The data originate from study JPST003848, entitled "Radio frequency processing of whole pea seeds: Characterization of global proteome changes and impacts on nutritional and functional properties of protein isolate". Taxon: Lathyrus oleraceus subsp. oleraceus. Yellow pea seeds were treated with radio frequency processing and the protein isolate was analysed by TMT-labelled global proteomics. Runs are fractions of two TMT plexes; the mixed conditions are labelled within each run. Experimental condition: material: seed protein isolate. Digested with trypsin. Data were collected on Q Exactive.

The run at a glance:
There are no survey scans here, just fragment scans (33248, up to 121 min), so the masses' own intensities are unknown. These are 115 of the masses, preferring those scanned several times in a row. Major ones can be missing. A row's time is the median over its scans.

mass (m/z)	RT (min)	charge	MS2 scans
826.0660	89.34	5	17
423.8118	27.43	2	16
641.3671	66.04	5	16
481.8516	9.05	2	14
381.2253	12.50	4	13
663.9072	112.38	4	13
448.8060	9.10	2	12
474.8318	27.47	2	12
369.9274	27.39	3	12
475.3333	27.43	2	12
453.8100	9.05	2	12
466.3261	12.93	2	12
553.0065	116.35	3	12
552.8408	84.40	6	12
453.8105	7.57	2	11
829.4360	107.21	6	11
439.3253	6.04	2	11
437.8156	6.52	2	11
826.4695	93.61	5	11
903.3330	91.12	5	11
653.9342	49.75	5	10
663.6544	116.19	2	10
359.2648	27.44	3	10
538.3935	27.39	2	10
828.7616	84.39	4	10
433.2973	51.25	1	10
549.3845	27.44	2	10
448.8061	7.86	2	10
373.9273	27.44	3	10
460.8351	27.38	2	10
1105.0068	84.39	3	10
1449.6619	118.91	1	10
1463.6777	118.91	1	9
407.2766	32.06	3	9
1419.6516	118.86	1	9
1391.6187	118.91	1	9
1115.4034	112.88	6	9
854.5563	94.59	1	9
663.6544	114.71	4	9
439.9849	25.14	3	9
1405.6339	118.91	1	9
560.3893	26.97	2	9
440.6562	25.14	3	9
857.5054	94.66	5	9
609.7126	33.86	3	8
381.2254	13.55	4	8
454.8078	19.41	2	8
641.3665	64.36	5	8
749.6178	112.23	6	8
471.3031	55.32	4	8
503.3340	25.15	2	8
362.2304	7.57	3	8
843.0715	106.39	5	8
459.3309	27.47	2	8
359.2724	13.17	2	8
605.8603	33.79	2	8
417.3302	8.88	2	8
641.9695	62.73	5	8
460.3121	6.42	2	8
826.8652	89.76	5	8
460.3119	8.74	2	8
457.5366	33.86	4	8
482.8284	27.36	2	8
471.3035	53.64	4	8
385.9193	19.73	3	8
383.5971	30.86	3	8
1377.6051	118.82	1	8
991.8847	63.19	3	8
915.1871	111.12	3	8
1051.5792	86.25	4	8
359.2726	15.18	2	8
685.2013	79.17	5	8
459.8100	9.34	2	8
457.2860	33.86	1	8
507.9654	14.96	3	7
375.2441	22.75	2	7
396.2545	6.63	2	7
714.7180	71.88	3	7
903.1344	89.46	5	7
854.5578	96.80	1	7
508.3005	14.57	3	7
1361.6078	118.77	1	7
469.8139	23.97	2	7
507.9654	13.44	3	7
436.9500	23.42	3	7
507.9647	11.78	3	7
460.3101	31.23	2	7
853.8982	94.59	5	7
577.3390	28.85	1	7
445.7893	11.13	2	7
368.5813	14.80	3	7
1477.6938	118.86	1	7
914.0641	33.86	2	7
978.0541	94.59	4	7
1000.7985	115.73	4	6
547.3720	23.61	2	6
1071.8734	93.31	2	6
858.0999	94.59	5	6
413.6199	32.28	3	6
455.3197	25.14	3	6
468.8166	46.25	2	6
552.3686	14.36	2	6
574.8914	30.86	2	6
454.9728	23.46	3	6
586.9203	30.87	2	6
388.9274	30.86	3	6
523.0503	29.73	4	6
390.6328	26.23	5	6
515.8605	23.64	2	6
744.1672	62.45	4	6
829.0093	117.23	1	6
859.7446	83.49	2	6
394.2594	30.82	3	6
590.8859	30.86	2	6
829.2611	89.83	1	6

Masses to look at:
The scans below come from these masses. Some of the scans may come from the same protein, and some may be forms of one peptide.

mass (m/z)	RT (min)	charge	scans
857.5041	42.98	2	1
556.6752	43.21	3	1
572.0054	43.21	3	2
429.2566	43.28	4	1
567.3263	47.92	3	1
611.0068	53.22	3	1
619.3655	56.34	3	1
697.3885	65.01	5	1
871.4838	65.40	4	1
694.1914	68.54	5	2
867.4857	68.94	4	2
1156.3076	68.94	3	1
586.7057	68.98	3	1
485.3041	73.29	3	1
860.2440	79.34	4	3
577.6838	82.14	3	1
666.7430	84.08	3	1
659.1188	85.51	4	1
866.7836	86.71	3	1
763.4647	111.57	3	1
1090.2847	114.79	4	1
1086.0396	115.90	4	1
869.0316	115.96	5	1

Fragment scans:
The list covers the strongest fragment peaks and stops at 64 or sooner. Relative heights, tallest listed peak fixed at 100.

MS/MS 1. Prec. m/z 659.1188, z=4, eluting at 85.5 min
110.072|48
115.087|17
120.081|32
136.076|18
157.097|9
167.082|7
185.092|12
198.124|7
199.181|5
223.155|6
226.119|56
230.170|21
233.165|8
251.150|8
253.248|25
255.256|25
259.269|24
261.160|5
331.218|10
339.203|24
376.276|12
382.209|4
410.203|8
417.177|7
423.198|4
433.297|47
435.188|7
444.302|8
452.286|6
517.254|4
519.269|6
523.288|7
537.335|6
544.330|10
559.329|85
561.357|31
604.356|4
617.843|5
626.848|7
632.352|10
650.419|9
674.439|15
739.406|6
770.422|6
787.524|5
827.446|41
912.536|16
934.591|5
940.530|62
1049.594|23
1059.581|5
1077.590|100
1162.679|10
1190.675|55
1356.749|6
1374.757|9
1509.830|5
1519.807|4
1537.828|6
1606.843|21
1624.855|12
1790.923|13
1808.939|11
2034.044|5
Possible sequences: no peptide assigned

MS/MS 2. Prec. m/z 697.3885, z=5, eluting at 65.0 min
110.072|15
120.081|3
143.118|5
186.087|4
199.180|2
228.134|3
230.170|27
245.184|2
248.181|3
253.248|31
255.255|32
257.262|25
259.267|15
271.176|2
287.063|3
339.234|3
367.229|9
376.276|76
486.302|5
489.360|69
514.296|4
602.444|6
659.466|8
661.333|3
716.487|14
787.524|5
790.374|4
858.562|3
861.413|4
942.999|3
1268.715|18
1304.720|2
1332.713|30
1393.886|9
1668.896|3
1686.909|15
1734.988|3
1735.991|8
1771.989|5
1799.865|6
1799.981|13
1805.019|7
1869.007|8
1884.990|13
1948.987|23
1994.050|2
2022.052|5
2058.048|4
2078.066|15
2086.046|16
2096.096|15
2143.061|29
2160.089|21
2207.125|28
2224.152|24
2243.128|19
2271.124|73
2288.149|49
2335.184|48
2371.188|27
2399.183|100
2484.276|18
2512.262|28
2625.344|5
Possible sequences:
1. [+229.1629]-HFM[+15.9949]EANK[+229.1629]PVASIC[+45.9877]HGQQILAAGGLLK[+229.1629] - strong, 90%
Fragment ions: 2399.183 [b17] | 376.276 [y1] | 2271.124 [b16] | 489.360 [y2] | 2335.184 [b17-CH4SO] | 1332.713 [b7] | 2143.061 [b15] | 2207.125 [b16-CH4SO] | 2512.262 [b18] | 230.170 [tag ion] | 2371.188 [a17] | 1948.987 [b13] | 2243.128 [a16] | 2484.276 [a18] | 1268.715 [b7-CH4SO] | 2086.046 [b14] | 1686.909 [b11] | 110.072 [imm H] | 716.487 [y5] | 1799.981 [b12] | 1884.990 [b13-CH4SO] | 367.229 [b1] | 659.466 [y4] | 1735.991 [b12-CH4SO] | 602.444 [y3] | 787.524 [y6] | 1771.989 [a12] | 486.302 [a2] | 2022.052 [b14-CH4SO] | 2625.344 [b19] | 186.087 [AN internal] | 790.374 [b4] | 861.413 [b5] | 2058.048 [a14] | 514.296 [b2] | 339.234 [a1] | 661.333 [b3] | 858.562 [y7] | 228.134 [GGL internal] | 120.081 [imm F] | 1668.896 [b11-H2O] | 287.063 [C[+45.9877]H internal] | 1304.720 [a7] | 245.184 [y2²⁺]

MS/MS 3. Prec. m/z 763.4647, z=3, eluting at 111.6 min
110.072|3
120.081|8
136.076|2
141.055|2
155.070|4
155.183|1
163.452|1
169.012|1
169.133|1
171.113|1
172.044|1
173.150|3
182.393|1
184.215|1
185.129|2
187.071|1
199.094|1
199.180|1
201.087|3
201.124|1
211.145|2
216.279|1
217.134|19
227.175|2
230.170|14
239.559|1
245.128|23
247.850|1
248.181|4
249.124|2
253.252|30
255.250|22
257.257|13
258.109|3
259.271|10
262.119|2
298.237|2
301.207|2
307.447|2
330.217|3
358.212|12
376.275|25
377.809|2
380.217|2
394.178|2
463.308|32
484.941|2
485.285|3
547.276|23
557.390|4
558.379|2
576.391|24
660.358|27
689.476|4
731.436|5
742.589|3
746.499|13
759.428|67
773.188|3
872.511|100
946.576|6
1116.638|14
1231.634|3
Possible sequences:
1. (+229.16)-AMDIVLPFLLAEGILSK(+229.16) - very strong, 99%
Fragment ions: 872.511 [b6] | 759.428 [b5] | 463.308 [y2] | 660.358 [b4] | 376.275 [y1] | 576.391 [y3] | 547.276 [b3] | 245.128 [PF internal] | 217.134 [PF-CO internal] | 1116.638 [b8] | 230.170 [tag ion] | 746.499 [y5] | 358.212 [LPF internal] | 120.081 [imm F] | 946.576 [y7] | 731.436 [a5] | 689.476 [y4] | 201.087 [AE internal] | 258.109 [AEG internal] | 301.207 [b1] | 558.379 [y3-H2O] | 185.129 [LA internal] | 227.175 [LL internal] | 211.145 [LP internal] | 171.113 [GI internal] | 199.180 [LL-CO internal] | 201.124 [LS internal] | 187.071 [EG internal]

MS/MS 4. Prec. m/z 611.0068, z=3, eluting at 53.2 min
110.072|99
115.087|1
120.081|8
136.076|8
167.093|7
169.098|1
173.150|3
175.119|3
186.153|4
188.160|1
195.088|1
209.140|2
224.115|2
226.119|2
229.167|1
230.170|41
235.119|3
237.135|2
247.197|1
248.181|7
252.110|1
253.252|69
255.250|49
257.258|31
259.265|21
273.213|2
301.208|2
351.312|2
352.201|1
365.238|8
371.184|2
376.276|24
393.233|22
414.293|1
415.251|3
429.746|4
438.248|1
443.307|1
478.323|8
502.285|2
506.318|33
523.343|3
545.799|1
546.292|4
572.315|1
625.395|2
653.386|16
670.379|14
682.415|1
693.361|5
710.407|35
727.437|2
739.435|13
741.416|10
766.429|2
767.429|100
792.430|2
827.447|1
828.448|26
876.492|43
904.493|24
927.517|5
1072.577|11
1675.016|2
Possible sequences:
1. (+229.16)-YIFGGHVSAYMK(+229.16) - very strong, 99%
Fragment ions: 767.429 [b5] | 110.072 [imm H] | 876.492 [a6] | 230.170 [tag ion] | 710.407 [b4] | 506.318 [b2] | 828.448 [y5] | 376.276 [y1] | 904.493 [b6] | 393.233 [b1] | 653.386 [b3] | 670.379 [y3] | 739.435 [a5] | 1072.577 [b8-H2O] | 741.416 [y4] | 365.238 [a1] | 136.076 [imm Y] | 120.081 [imm F] | 478.323 [a2] | 167.093 [GH-CO internal] | 927.517 [y6] | 625.395 [a3] | 209.140 [HV-CO internal] | 502.285 [b7²⁺] | 237.135 [HV internal] | 545.799 [b8²⁺] | 252.110 [GGH internal] | 195.088 [GH internal] | 572.315 [b9-H2O²⁺] | 682.415 [a4]

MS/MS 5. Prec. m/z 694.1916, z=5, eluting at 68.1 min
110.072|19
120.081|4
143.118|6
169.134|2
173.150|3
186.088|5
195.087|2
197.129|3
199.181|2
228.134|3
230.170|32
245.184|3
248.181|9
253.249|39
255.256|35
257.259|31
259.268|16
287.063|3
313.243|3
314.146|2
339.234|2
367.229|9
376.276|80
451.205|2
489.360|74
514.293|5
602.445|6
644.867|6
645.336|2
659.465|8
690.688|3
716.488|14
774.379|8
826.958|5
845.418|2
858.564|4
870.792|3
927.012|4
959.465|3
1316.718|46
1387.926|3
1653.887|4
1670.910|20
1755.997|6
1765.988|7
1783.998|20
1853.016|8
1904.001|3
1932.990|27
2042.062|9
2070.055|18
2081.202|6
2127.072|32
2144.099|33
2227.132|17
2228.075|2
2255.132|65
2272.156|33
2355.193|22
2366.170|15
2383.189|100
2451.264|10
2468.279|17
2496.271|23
Compared with scan 2, the neutral mass is about 15.98 Da lighter. Recurring here: scan 2's b2, y1, y2, y2²⁺, y3, y4, y5 and y7. Moved by the same mass: scan 2's b3 to 645.336, b4 to 774.379, b5 to 845.418, b7 to 1316.718, b11 to 1670.910.
Possible sequences:
1. [+229.1629]-HFMEANK[+229.1629]PVASIC[+45.9877]HGQQILAAGGLLK[+229.1629] - strong, 90%
Fragment ions: 2383.189 [b17] | 376.276 [y1] | 489.360 [y2] | 2255.132 [b16] | 1316.718 [b7] | 2127.072 [b15] | 230.170 [tag ion] | 1932.990 [b13] | 2496.271 [b18] | 2355.193 [a17] | 1670.910 [b11] | 1783.998 [b12] | 110.072 [imm H] | 2070.055 [b14] | 2468.279 [a18] | 2227.132 [a16] | 2366.170 [b17-NH3] | 716.488 [y5] | 367.229 [b1] | 2042.062 [a14] | 659.465 [y4] | 774.379 [b4] | 1765.988 [b12-H2O] | 602.445 [y3] | 1755.997 [a12] | 826.958 [b11-H2O²⁺] | 186.088 [AN internal] | 514.293 [b2] | 1653.887 [b11-NH3] | 858.564 [y7] | 120.081 [imm F] | 228.134 [GGL internal] | 959.465 [b6] | 690.688 [b14³⁺] | 245.184 [y2²⁺] | 287.063 [C[+45.9877]H internal] | 197.129 [PV internal] | 195.087 [HG internal] | 645.336 [b3] | 845.418 [b5] | 451.205 [HGQQ internal] | 314.146 [GQQ internal] | 169.134 [PV-CO internal] | 339.234 [a1]

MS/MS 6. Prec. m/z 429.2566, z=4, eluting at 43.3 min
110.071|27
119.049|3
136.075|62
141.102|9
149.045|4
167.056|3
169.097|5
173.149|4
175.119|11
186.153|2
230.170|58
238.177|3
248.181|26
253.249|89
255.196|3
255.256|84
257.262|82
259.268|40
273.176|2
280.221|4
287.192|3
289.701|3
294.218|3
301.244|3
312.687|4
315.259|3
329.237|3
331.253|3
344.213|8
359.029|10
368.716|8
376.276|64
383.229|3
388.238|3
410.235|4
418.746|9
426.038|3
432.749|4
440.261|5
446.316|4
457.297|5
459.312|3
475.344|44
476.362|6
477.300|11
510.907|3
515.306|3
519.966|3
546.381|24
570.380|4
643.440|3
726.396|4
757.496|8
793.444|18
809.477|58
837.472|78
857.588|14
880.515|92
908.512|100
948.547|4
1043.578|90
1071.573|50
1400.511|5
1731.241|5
Possible sequences:
1. [+229.1629]-K[+229.1629]C[+45.9877]TAYPAVK[+229.1629] - strong, 90%
Fragment ions: 908.512 [b4] | 880.515 [a4] | 1043.578 [a5] | 837.472 [b3] | 376.276 [y1] | 136.075 [imm Y] | 230.170 [tag ion] | 809.477 [a3] | 1071.573 [b5] | 475.344 [y2] | 546.381 [y3] | 368.716 [b2²⁺] | 410.235 [b3-H2O²⁺] | 643.440 [y4] | 294.218 [b1²⁺] | 238.177 [y2²⁺]

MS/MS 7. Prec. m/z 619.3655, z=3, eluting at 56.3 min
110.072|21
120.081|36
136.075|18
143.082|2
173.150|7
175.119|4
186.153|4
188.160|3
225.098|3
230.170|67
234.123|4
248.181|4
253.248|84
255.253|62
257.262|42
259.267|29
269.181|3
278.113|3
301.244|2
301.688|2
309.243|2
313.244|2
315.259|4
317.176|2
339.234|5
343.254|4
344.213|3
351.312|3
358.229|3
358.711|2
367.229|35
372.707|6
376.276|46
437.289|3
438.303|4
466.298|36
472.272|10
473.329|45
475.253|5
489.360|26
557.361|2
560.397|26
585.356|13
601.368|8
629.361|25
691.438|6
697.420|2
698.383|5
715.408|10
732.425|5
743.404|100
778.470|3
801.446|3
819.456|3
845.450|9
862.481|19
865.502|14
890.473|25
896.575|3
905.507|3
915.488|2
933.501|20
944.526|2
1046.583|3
Possible sequences:
1. (+229.16)-QNLFSNLISHPK(+229.16) - very strong, 99%
Fragment ions: 230.170 [tag ion] | 376.276 [y1] | 473.329 [y2] | 120.081 [imm F] | 110.072 [imm H] | 933.501 [b6] | 585.356 [b3] | 472.272 [b2] | 732.425 [b4] | 1046.583 [b7] | 358.229 [b1] | 801.446 [b5-H2O] | 819.456 [b5] | 905.507 [a6] | 557.361 [a3] | 915.488 [b6-H2O] | 697.420 [y4]
Probable second peptide in the scan: (+229.16)-HVYNFVSSMALK(+229.16), charge 3, m/z 618.68; its peaks: 466.298 [b2] | 489.360 [y2] | 560.397 [y3] | 629.361 [b3] | 691.438 [y4] | 743.404 [b4] | 778.470 [y5] | 865.502 [y6] | 890.473 [b5]

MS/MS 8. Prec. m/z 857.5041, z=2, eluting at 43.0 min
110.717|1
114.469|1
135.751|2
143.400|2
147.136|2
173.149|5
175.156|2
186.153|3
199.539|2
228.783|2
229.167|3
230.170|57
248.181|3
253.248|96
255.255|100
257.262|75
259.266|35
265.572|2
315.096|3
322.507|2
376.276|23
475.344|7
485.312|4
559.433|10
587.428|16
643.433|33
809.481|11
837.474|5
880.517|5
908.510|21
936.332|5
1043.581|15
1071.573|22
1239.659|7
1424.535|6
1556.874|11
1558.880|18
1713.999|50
Same neutral mass as scan 6, in a different charge state and at about the same time. The peaks in common include that scan's b3, b4, b5, y1, y2 and y4.
Possible sequences:
1. [+229.1629]-K[+229.1629]C[+45.9877]TAYPAVK[+229.1629] - strong, 90%
Fragment ions: 230.170 [tag ion] | 1713.999 [p] | 643.433 [y4] | 376.276 [y1] | 1071.573 [b5] | 908.510 [b4] | 587.428 [b1] | 1043.581 [a5] | 809.481 [a3] | 559.433 [a1] | 1239.659 [b7] | 475.344 [y2] | 837.474 [b3] | 880.517 [a4]

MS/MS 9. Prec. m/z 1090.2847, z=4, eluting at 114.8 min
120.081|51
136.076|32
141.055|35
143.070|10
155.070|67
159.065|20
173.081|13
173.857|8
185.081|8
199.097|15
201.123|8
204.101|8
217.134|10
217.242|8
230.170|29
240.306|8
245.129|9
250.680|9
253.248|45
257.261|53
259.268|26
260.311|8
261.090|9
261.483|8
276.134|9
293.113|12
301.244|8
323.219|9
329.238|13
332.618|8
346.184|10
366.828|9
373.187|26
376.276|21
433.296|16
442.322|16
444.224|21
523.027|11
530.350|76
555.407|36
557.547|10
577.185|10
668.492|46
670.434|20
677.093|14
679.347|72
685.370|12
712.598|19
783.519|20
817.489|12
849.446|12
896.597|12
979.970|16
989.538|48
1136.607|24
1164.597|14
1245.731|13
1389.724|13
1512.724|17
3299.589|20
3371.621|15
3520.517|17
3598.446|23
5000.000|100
Possible sequences:
1. [+229.1629]-VLLLC[+45.9877]GDFM[+15.9949]EDYEAMVPFQALQAFGITVDAVC[+45.9877]PGK[+229.1629] with an M+1 precursor - very weak, 35%
2. [+229.1629]-VLLLC[+45.9877]GDFMEDYEAM[+15.9949]VPFQALQAFGITVDAVC[+45.9877]PGK[+229.1629] with an M+1 precursor - very weak, 25%
3. [+229.1629]-VLLLC[+45.9877]GDFM[+15.9949]EDYEAMVPFQALQ[+0.9840]AFGITVDAVC[+45.9877]PGK[+229.1629] - very weak, 10%
4. [+229.1629]-VLLLC[+45.9877]GDFM[+15.9949]EDYEAMVPFQ[+0.9840]ALQAFGITVDAVC[+45.9877]PGK[+229.1629] - very weak, 10%
Fragment ions, taking the likeliest candidate: 530.350 [y3] | 679.347 [y4] | 120.081 [imm F] | 989.538 [b7] | 668.492 [b4] | 555.407 [b3] | 136.076 [imm Y] | 230.170 [tag ion] | 373.187 [PFQ internal] | 1136.607 [b8] | 444.224 [PFQA internal] | 376.276 [y1] | 433.296 [y2] | 442.322 [b2] | 1164.597 [y9] | 329.238 [b1] | 817.489 [b5] | 849.446 [y6] | 685.370 [PFQALQ internal] | 276.134 [AFG internal] | 301.244 [a1]

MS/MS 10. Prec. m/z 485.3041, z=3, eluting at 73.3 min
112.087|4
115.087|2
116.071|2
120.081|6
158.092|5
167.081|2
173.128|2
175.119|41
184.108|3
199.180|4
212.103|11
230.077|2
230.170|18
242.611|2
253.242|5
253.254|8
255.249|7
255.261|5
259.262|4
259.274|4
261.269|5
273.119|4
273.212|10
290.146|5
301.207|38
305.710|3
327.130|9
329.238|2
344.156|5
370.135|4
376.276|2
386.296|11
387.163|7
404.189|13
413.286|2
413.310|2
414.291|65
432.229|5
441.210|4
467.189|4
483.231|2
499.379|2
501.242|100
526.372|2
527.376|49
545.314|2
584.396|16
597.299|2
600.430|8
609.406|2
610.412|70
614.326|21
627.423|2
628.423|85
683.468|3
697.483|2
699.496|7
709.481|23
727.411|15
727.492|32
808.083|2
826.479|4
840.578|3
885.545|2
Possible sequences:
1. (+229.16)-AILTVLLPNDR - moderate, 75%
Fragment ions: 501.242 [y4] | 628.423 [b4] | 610.412 [b4-H2O] | 414.291 [b2] | 527.376 [b3] | 175.119 [y1] | 301.207 [b1] | 727.492 [b5] | 709.481 [b5-H2O] | 614.326 [y5] | 230.170 [tag ion] | 727.411 [y6] | 404.189 [y3] | 212.103 [PN internal] | 386.296 [a2] | 273.212 [a1] | 327.130 [PND internal] | 600.430 [a4] | 387.163 [y3-NH3] | 699.496 [a5] | 158.092 [y1-NH3] | 290.146 [y2] | 112.087 [imm R-NH3] | 273.119 [y2-NH3] | 826.479 [y7] | 840.578 [b6] | 184.108 [PN-CO internal] | 499.379 [a3] | 597.299 [y5-NH3] | 230.077 [ND internal] | 242.611 [y4-NH3²⁺] | 483.231 [y4-H2O]

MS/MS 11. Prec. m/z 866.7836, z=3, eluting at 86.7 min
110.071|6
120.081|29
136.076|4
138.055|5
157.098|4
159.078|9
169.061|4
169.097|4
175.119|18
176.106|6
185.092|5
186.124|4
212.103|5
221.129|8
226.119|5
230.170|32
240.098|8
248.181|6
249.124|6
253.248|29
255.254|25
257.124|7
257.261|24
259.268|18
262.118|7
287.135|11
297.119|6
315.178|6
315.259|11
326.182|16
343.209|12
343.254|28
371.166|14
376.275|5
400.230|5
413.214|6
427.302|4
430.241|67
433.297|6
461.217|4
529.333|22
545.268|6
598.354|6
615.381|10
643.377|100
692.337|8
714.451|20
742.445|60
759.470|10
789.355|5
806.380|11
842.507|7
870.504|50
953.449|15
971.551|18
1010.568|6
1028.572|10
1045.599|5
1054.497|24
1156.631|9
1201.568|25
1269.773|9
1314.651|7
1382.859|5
Possible sequences:
1. (+229.16)-LWNVQTGQQLFTFNFDSPAR - very strong, 99%
Fragment ions: 643.377 [b3] | 430.241 [y4] | 742.445 [b4] | 870.504 [b5] | 230.170 [tag ion] | 120.081 [imm F] | 343.254 [b1] | 1201.568 [y10] | 1054.497 [y9] | 529.333 [b2] | 714.451 [a4] | 175.119 [y1] | 971.551 [b6] | 326.182 [y3-NH3] | 953.449 [y8] | 343.209 [y3] | 315.259 [a1] | 806.380 [y7] | 287.135 [QTG internal] | 1028.572 [b7] | 615.381 [a3] | 159.078 [TG internal] | 1156.631 [b8] | 221.129 [FT-CO internal] | 692.337 [y6] | 842.507 [a5] | 262.118 [FN internal] | 1314.651 [y11] | 257.124 [QQ internal] | 545.268 [y5] | 249.124 [FT internal] | 1010.568 [b7-H2O] | 413.214 [y4-NH3] | 789.355 [y7-NH3] | 185.092 [SP internal] | 169.097 [PA internal] | 157.098 [SP-CO internal]

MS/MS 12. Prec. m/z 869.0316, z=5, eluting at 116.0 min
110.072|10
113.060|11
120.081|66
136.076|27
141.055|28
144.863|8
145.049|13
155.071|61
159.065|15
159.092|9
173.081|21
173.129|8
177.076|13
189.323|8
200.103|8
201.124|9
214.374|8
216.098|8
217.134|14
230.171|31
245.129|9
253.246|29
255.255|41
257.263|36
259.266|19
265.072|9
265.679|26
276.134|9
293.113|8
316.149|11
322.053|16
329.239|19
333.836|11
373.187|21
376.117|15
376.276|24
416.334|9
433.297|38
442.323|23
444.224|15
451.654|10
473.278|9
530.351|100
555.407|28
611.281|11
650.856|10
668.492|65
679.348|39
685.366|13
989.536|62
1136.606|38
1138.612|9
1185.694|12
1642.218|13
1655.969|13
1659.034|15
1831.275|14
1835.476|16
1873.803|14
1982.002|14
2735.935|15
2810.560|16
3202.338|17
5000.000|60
Possible sequences:
1. [+229.1629]-VLLLC[+45.9877]GDFMEDYEAMVPFQALQAFGITVDAVC[+45.9877]PGK[+229.1629] - strong, 90%
Fragment ions: 530.351 [y3] | 120.081 [imm F] | 668.492 [b4] | 989.536 [b7] | 679.348 [y4] | 433.297 [y2] | 1136.606 [b8] | 230.171 [tag ion] | 555.407 [b3] | 136.076 [imm Y] | 265.679 [y3²⁺] | 376.276 [y1] | 442.323 [b2] | 373.187 [PFQ internal] | 329.239 [b1] | 322.053 [C[+45.9877]GD internal] | 444.224 [PFQA internal] | 376.117 [MED internal] | 217.134 [PF-CO internal] | 685.366 [PFQALQ internal] | 316.149 [TVD internal] | 245.129 [PF internal] | 276.134 [FQ internal] | 201.124 [TV internal] | 293.113 [YE internal] | 173.129 [TV-CO internal] | 200.103 [QA internal]

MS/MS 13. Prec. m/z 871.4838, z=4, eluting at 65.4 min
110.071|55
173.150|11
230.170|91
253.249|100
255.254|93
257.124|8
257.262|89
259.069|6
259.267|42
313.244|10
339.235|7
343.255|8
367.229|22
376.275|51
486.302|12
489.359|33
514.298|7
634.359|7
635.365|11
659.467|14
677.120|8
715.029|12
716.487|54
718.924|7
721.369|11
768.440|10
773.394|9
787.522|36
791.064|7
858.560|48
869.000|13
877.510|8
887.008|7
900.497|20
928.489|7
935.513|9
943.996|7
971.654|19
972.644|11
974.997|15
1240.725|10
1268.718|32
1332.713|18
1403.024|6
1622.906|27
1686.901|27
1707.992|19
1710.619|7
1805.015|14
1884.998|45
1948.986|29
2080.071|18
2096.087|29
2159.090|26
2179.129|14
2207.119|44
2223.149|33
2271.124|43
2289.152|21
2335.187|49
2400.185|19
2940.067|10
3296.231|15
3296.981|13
Same neutral mass as scan 2, at another charge and at about the same time. The peaks in common include that scan's b13, b16, y1, y2, y4, y5, y6 and y7.
Possible sequences:
1. [+229.1629]-HFM[+15.9949]EANK[+229.1629]PVASIC[+45.9877]HGQQILAAGGLLK[+229.1629] - strong, 90%
Fragment ions: 230.170 [tag ion] | 110.071 [imm H] | 716.487 [y5] | 376.275 [y1] | 2335.187 [b17-CH4SO] | 858.560 [y7] | 1884.998 [b13-CH4SO] | 2207.119 [b16-CH4SO] | 2271.124 [b16] | 787.522 [y6] | 489.359 [y2] | 1268.718 [b7-CH4SO] | 1948.986 [b13] | 1686.901 [b11] | 1622.906 [b11-CH4SO] | 367.229 [b1] | 900.497 [b12²⁺] | 971.654 [y8] | 1332.713 [b7] | 974.997 [b13²⁺] | 659.467 [y4] | 715.029 [b15³⁺] | 486.302 [a2] | 257.124 [AAGG internal] | 514.298 [b2] | 339.235 [a1]

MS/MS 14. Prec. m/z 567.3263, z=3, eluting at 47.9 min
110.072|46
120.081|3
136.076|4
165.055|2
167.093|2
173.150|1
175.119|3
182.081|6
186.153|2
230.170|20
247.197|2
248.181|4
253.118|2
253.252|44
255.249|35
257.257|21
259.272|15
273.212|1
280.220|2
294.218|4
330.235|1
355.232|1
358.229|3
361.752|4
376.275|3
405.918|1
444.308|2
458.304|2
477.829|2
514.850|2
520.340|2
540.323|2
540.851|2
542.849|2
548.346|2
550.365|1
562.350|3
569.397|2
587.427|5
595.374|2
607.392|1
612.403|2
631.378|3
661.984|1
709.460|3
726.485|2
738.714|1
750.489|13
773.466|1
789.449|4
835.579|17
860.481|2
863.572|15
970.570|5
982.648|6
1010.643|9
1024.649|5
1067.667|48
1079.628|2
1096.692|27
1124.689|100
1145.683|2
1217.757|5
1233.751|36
Possible sequences:
1. (+229.16)-K(+229.16)YIFGGHVSAY - very strong, 99%
Fragment ions: 1124.689 [b6] | 1067.667 [b5] | 110.072 [imm H] | 1096.692 [a6] | 230.170 [tag ion] | 835.579 [a3] | 863.572 [b3] | 750.489 [b2] | 1010.643 [b4] | 182.081 [y1] | 982.648 [a4] | 587.427 [b1] | 136.076 [imm Y] | 294.218 [b1²⁺] | 631.378 [b7²⁺] | 120.081 [imm F] | 253.118 [y2]

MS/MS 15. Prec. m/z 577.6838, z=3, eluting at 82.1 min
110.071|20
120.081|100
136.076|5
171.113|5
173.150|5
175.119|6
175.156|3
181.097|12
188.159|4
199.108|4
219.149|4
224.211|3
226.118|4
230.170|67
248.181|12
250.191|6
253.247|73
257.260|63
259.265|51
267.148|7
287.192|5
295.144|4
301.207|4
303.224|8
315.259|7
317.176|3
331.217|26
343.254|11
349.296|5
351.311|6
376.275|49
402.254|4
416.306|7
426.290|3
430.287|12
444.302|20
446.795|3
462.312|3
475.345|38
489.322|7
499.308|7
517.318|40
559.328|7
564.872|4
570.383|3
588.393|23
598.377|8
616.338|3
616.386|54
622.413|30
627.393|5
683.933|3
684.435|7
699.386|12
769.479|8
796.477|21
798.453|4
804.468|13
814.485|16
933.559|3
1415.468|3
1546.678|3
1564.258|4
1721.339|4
Possible sequences:
1. (+229.16)-ISSVPTFFFVK(+229.16) with an M+1 precursor - very strong, 99%
Fragment ions: 120.081 [imm F] | 230.170 [tag ion] | 616.386 [b4] | 376.275 [y1] | 517.318 [b3] | 475.345 [y2] | 622.413 [y3] | 588.393 [a4] | 796.477 [b6-H2O] | 814.485 [b6] | 430.287 [b2] | 181.097 [PT-H2O internal] | 343.254 [b1] | 598.377 [b4-H2O] | 769.479 [y4] | 499.308 [b3-H2O] | 267.148 [FF-CO internal] | 489.322 [a3] | 315.259 [a1] | 171.113 [PT-CO internal] | 199.108 [PT internal] | 295.144 [FF internal]

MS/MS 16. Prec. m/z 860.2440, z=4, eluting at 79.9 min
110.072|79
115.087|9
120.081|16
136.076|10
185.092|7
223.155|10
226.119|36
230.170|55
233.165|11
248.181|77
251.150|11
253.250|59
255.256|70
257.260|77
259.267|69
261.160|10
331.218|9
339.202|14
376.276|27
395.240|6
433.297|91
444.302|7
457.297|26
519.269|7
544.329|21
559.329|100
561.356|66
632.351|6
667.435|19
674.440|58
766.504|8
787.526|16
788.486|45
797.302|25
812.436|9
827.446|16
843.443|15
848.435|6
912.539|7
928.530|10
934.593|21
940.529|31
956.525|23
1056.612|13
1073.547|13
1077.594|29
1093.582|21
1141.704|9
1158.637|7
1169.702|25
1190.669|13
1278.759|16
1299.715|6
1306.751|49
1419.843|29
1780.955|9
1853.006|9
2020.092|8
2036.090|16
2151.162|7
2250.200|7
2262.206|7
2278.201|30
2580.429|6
Possible sequences:
1. (+229.16)-NIPLVFLQNITGFMVGSK(+229.16)SEAN(+0.98)GIAK(+229.16) with an M+1 precursor - very weak, 25%
2. (+229.16)-NIPLVFLQN(+0.98)ITGFMVGSK(+229.16)SEANGIAK(+229.16) with an M+1 precursor - very weak, 10%
Fragment ions, taking the likeliest candidate: 230.170 [tag ion] | 940.529 [y14-H2O²⁺] | 376.276 [y1] | 457.297 [b2] | 667.435 [b4] | 120.081 [imm F] | 766.504 [b5] | 2151.162 [y17-H2O]

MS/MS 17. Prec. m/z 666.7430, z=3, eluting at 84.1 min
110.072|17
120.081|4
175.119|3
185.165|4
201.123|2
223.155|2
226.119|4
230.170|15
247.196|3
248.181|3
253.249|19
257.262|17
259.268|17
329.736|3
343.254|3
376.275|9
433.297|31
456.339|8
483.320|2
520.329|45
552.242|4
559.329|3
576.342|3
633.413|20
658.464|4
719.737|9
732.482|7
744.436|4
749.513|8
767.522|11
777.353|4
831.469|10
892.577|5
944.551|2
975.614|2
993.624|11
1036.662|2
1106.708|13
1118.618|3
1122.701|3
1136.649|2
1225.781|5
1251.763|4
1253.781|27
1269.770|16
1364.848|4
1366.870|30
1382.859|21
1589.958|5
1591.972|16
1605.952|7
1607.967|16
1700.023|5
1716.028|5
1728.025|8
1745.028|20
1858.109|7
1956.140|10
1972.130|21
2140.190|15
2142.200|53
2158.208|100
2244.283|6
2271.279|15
Possible sequences:
1. (+229.16)-LLPLTISSLSSQAIAVR - strong, 90%
Fragment ions: 230.170 [tag ion] | 767.522 [b5] | 831.469 [y8] | 749.513 [b5-H2O] | 456.339 [b2] | 744.436 [y7] | 1118.618 [y11] | 175.119 [y1] | 343.254 [b1] | 944.551 [y9] | 1036.662 [b8-H2O]

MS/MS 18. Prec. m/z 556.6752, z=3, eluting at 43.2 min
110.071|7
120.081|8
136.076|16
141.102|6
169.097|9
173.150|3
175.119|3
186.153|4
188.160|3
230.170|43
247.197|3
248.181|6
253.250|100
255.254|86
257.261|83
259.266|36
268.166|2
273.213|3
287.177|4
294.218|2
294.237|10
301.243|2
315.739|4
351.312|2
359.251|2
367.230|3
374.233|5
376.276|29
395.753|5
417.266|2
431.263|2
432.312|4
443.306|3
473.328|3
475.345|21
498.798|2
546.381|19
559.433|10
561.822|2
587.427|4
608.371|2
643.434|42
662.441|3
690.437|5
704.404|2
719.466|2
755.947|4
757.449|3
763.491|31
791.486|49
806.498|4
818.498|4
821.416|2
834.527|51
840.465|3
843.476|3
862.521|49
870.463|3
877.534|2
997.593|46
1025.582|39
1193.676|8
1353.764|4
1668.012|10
Against scan 8, this peptide measures about 45.99 Da lighter. Recurring here: that scan's b1, y1, y2 and y4. Shifted by that mass: scan 8's b3 to 791.486, b4 to 862.521, b5 to 1025.582, b7 to 1193.676.
Possible sequences:
1. [+229.1629]-K[+229.1629]CTAYPAVK[+229.1629] - strong, 90%
Fragment ions: 834.527 [a4] | 862.521 [b4] | 791.486 [b3] | 997.593 [a5] | 230.170 [tag ion] | 643.434 [y4] | 1025.582 [b5] | 763.491 [a3] | 376.276 [y1] | 475.345 [y2] | 546.381 [y3] | 136.076 [imm Y] | 1668.012 [p] | 559.433 [a1] | 1193.676 [b7] | 690.437 [b2] | 806.498 [y5] | 587.427 [b1] | 662.441 [a2] | 561.822 [b6²⁺] | 359.251 [y1-NH3] | 268.166 [PAV internal] | 877.534 [y6] | 294.218 [b1²⁺]

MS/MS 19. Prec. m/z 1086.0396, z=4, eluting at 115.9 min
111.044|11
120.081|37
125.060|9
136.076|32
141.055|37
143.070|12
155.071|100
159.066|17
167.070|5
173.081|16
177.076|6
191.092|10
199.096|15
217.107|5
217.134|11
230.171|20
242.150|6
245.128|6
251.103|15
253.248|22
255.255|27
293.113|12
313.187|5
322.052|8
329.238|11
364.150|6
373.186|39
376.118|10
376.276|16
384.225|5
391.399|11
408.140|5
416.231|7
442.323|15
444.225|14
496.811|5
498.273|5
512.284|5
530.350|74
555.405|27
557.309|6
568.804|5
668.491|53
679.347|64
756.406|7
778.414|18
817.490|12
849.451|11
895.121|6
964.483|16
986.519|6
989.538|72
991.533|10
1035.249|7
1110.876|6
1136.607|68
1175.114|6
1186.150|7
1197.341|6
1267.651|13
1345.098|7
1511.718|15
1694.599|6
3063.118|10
The same neutral mass as scan 12, in a different charge state and at about the same time. The peaks in common include that scan's b2, b3, b4, b7, b8, y1, y3 and y4.
Possible sequences:
1. [+229.1629]-VLLLC[+45.9877]GDFMEDYEAMVPFQALQAFGITVDAVC[+45.9877]PGK[+229.1629] - strong, 90%
Fragment ions: 530.350 [y3] | 989.538 [b7] | 1136.607 [b8] | 679.347 [y4] | 668.491 [b4] | 373.186 [PFQ internal] | 120.081 [imm F] | 136.076 [imm Y] | 555.405 [b3] | 230.171 [tag ion] | 778.414 [y5] | 964.483 [y7] | 376.276 [y1] | 442.323 [b2] | 1511.718 [b11] | 444.225 [PFQA internal] | 1267.651 [b9] | 293.113 [YE internal] | 817.490 [b5] | 217.134 [PF-CO internal] | 329.238 [b1] | 849.451 [y6] | 376.118 [MED internal] | 322.052 [C[+45.9877]GD internal] | 557.309 [PFQAL internal] | 245.128 [PF internal] | 364.150 [YEA internal] | 242.150 [LQ internal] | 313.187 [QAL internal] | 384.225 [ALQA internal] | 408.140 [EDY internal]

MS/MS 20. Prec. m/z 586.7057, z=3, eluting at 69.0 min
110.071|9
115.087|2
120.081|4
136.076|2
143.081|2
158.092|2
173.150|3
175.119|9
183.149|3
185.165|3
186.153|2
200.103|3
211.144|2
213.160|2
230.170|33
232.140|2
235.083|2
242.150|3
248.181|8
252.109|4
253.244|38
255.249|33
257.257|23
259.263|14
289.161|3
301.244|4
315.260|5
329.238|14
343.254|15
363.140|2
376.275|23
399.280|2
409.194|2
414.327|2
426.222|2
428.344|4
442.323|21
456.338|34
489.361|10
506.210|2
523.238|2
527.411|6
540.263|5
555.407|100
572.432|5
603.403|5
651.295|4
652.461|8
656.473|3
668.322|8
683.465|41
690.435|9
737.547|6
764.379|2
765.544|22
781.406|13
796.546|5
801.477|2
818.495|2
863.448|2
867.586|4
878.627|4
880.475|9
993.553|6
Possible sequences:
1. (+229.16)-LLVPIIVLQNHNR - very strong, 99%
Fragment ions: 555.407 [b3] | 456.338 [b2] | 230.170 [tag ion] | 765.544 [b5] | 343.254 [b1] | 781.406 [y6] | 110.071 [imm H] | 880.475 [y7] | 175.119 [y1] | 652.461 [b4] | 668.322 [y5] | 993.553 [y8] | 737.547 [a5] | 527.411 [a3] | 315.260 [a1] | 540.263 [y4] | 878.627 [b6] | 252.109 [NH internal] | 651.295 [y5-NH3] | 428.344 [a2] | 183.149 [PI-CO internal] | 289.161 [y2] | 185.165 [LV-CO internal] | 242.150 [LQ internal] | 211.144 [PI internal] | 213.160 [LV internal] | 523.238 [y4-NH3] | 409.194 [y3-NH3] | 764.379 [y6-NH3] | 158.092 [y1-NH3] | 426.222 [y3] | 863.448 [y7-NH3]

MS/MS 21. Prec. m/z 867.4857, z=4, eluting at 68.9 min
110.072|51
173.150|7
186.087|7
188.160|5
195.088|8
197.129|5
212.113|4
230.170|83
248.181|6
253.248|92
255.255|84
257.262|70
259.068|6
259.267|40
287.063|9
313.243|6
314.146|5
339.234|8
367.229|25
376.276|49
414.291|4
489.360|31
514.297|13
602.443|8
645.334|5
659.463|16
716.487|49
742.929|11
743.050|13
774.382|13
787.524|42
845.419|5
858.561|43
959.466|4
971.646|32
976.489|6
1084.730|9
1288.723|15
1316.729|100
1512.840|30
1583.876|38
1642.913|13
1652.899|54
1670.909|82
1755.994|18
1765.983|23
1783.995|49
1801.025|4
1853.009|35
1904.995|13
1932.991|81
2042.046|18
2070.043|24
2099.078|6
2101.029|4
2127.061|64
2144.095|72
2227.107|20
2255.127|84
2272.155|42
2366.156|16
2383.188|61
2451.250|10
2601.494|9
Same neutral mass as scan 5, at another charge. The peaks in common include scan 5's b16, b17, y1, y2, y3, y4, y5 and y7.
Possible sequences:
1. [+229.1629]-HFMEANK[+229.1629]PVASIC[+45.9877]HGQQILAAGGLLK[+229.1629] - strong, 90%
Fragment ions: 1316.729 [b7] | 2255.127 [b16] | 230.170 [tag ion] | 1670.909 [b11] | 1932.991 [b13] | 2127.061 [b15] | 2383.188 [b17] | 1652.899 [b11-H2O] | 110.072 [imm H] | 1783.995 [b12] | 716.487 [y5] | 376.276 [y1] | 858.561 [y7] | 787.524 [y6] | 1583.876 [b10] | 971.646 [y8] | 489.360 [y2] | 1512.840 [b9] | 367.229 [b1] | 2070.043 [b14] | 1765.983 [b12-H2O] | 2042.046 [a14] | 1755.994 [a12] | 659.463 [y4] | 2366.156 [b17-NH3] | 1288.723 [a7] | 1642.913 [a11] | 1904.995 [a13] | 514.297 [b2] | 774.382 [b4] | 287.063 [C[+45.9877]H internal] | 1084.730 [y9] | 339.234 [a1] | 602.443 [y3] | 195.088 [HG internal] | 186.087 [AN internal] | 2099.078 [a15] | 259.068 [C[+45.9877]H-CO internal] | 645.334 [b3] | 197.129 [PV internal] | 845.419 [b5] | 314.146 [GQQ internal] | 959.466 [b6]

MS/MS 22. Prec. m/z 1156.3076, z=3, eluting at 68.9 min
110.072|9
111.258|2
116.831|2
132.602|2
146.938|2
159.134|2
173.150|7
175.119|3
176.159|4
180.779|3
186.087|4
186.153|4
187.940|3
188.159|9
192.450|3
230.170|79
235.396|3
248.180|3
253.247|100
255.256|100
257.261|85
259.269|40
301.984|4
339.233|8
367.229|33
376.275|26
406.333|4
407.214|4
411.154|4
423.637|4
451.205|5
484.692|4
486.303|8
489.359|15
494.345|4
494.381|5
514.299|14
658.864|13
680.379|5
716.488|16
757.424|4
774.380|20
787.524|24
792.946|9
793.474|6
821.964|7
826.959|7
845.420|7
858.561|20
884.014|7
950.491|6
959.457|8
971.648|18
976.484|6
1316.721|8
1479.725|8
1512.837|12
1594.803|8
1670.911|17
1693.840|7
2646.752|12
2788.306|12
Same neutral mass as scan 21, at another charge and at about the same time. Recurring here: that scan's b9, b11, y1, y2, y5, y6, y7 and y8.
Possible sequences:
1. [+229.1629]-HFMEANK[+229.1629]PVASIC[+45.9877]HGQQILAAGGLLK[+229.1629] - strong, 90%
Fragment ions: 230.170 [tag ion] | 367.229 [b1] | 376.275 [y1] | 787.524 [y6] | 858.561 [y7] | 774.380 [b4] | 971.648 [y8] | 1670.911 [b11] | 716.488 [y5] | 489.359 [y2] | 514.299 [b2] | 658.864 [b7²⁺] | 1512.837 [b9] | 110.072 [imm H] | 486.303 [a2] | 339.233 [a1] | 959.457 [b6] | 1316.721 [b7] | 826.959 [b11-H2O²⁺] | 845.420 [b5] | 451.205 [HGQQ internal] | 186.087 [AGG internal]

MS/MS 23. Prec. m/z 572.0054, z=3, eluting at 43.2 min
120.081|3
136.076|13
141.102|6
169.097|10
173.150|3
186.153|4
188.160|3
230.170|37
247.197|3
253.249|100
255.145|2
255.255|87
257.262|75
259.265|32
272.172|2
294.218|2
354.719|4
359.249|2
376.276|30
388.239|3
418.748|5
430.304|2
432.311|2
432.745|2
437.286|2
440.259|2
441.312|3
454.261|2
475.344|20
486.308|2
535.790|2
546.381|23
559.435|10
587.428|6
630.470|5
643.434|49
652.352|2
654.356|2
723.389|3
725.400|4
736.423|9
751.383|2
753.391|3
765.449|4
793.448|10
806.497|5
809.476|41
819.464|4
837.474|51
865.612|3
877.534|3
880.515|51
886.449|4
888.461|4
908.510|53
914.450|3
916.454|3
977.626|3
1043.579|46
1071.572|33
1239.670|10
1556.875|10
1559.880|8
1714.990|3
Same neutral mass as scan 8, at another charge and at about the same time. The peaks in common include that scan's b1, b3, b4, b5, b7, y1, y2 and y4.
Possible sequences:
1. [+229.1629]-K[+229.1629]C[+45.9877]TAYPAVK[+229.1629] - strong, 90%
Fragment ions: 908.510 [b4] | 880.515 [a4] | 837.474 [b3] | 643.434 [y4] | 1043.579 [a5] | 809.476 [a3] | 230.170 [tag ion] | 1071.572 [b5] | 376.276 [y1] | 546.381 [y3] | 475.344 [y2] | 136.076 [imm Y] | 1239.670 [b7] | 559.435 [a1] | 736.423 [b2] | 587.428 [b1] | 806.497 [y5] | 819.464 [b3-H2O] | 877.534 [y6] | 294.218 [b1²⁺] | 359.249 [y1-NH3]

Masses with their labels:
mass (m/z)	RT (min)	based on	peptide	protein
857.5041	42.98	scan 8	[+229.1629]-K[+229.1629]C[+45.9877]TAYPAVK[+229.1629]	Protein DJ-1 D (A0A9D4WV12)
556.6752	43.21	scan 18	[+229.1629]-K[+229.1629]CTAYPAVK[+229.1629]	Protein DJ-1 D (A0A9D4WV12)
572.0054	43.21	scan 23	[+229.1629]-K[+229.1629]C[+45.9877]TAYPAVK[+229.1629]	Protein DJ-1 D (A0A9D4WV12)
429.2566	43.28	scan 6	[+229.1629]-K[+229.1629]C[+45.9877]TAYPAVK[+229.1629]	Protein DJ-1 D (A0A9D4WV12)
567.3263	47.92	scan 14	(+229.16)-K(+229.16)YIFGGHVSAY	60S ribosomal protein L5 (A0A9D5AU47)
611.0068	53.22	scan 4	(+229.16)-YIFGGHVSAYMK(+229.16)	60S ribosomal protein L5 (A0A9D5AU47)
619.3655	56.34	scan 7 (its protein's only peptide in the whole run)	(+229.16)-QNLFSNLISHPK(+229.16)	protein-serine/threonine phosphatase (A0A9D5A191) (rests on one peptide)
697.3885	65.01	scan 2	[+229.1629]-HFM[+15.9949]EANK[+229.1629]PVASIC[+45.9877]HGQQILAAGGLLK[+229.1629]	Protein DJ-1 D (A0A9D4WV12)
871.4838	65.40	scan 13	[+229.1629]-HFM[+15.9949]EANK[+229.1629]PVASIC[+45.9877]HGQQILAAGGLLK[+229.1629]	Protein DJ-1 D (A0A9D4WV12)
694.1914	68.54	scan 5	[+229.1629]-HFMEANK[+229.1629]PVASIC[+45.9877]HGQQILAAGGLLK[+229.1629]	Protein DJ-1 D (A0A9D4WV12)
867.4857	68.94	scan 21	[+229.1629]-HFMEANK[+229.1629]PVASIC[+45.9877]HGQQILAAGGLLK[+229.1629]	Protein DJ-1 D (A0A9D4WV12)
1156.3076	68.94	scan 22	[+229.1629]-HFMEANK[+229.1629]PVASIC[+45.9877]HGQQILAAGGLLK[+229.1629]	Protein DJ-1 D (A0A9D4WV12)
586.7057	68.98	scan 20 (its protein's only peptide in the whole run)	(+229.16)-LLVPIIVLQNHNR	DUF7906 domain-containing protein (A0A9D5AQQ6) (rests on one peptide)
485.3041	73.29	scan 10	(+229.16)-AILTVLLPNDR (uncertain)	-
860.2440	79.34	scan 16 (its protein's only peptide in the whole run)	(+229.16)-NIPLVFLQNITGFMVGSK(+229.16)SEAN(+0.98)GIAK(+229.16) with an M+1 precursor (only a guess)	methylcrotonoyl-CoA carboxylase (A0A9D4VN19), if the peptide is right (rests on one peptide)
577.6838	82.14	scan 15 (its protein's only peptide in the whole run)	(+229.16)-ISSVPTFFFVK(+229.16) with an M+1 precursor	TPR repeat-containing thioredoxin TDX (A0A9D4VF46) (rests on one peptide)
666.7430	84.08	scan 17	(+229.16)-LLPLTISSLSSQAIAVR	ARM repeat superfamily protein (A0A9D4Y5J2)
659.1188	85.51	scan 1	unlabelled	-
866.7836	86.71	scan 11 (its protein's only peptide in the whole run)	(+229.16)-LWNVQTGQQLFTFNFDSPAR	a variant or close relative of Serine-threonine kinase receptor-associated protein (A0A9D5A3F5) (rests on one peptide)
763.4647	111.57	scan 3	(+229.16)-AMDIVLPFLLAEGILSK(+229.16)	ARM repeat superfamily protein (A0A9D4Y5J2)
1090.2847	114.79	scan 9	[+229.1629]-VLLLC[+45.9877]GDFM[+15.9949]EDYEAMVPFQALQAFGITVDAVC[+45.9877]PGK[+229.1629] with an M+1 precursor (modification uncertain)	Protein DJ-1 D (A0A9D4WV12)
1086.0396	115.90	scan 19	[+229.1629]-VLLLC[+45.9877]GDFMEDYEAMVPFQALQAFGITVDAVC[+45.9877]PGK[+229.1629]	Protein DJ-1 D (A0A9D4WV12)
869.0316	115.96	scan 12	[+229.1629]-VLLLC[+45.9877]GDFMEDYEAMVPFQALQAFGITVDAVC[+45.9877]PGK[+229.1629]	Protein DJ-1 D (A0A9D4WV12)

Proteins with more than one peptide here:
- Scans 2, 5, 6, 8, 9, 12, 13, 18, 19, 21, 22 and 23: 3 peptides of Protein DJ-1 D (KIW84_054138, A0A9D4WV12). These scans cover residues 6-40, 300-325 and 328-336 of its 387 residues.
- Scans 3 and 17: 2 peptides of ARM repeat superfamily protein (KIW84_020607, A0A9D4Y5J2). These scans cover residues 48-64 and 1216-1232 of its 1932 residues.
- Scans 4 and 14: 2 peptides of 60S ribosomal protein L5 (KIW84_045387, A0A9D5AU47). These scans cover residues 217-229 of its 320 residues.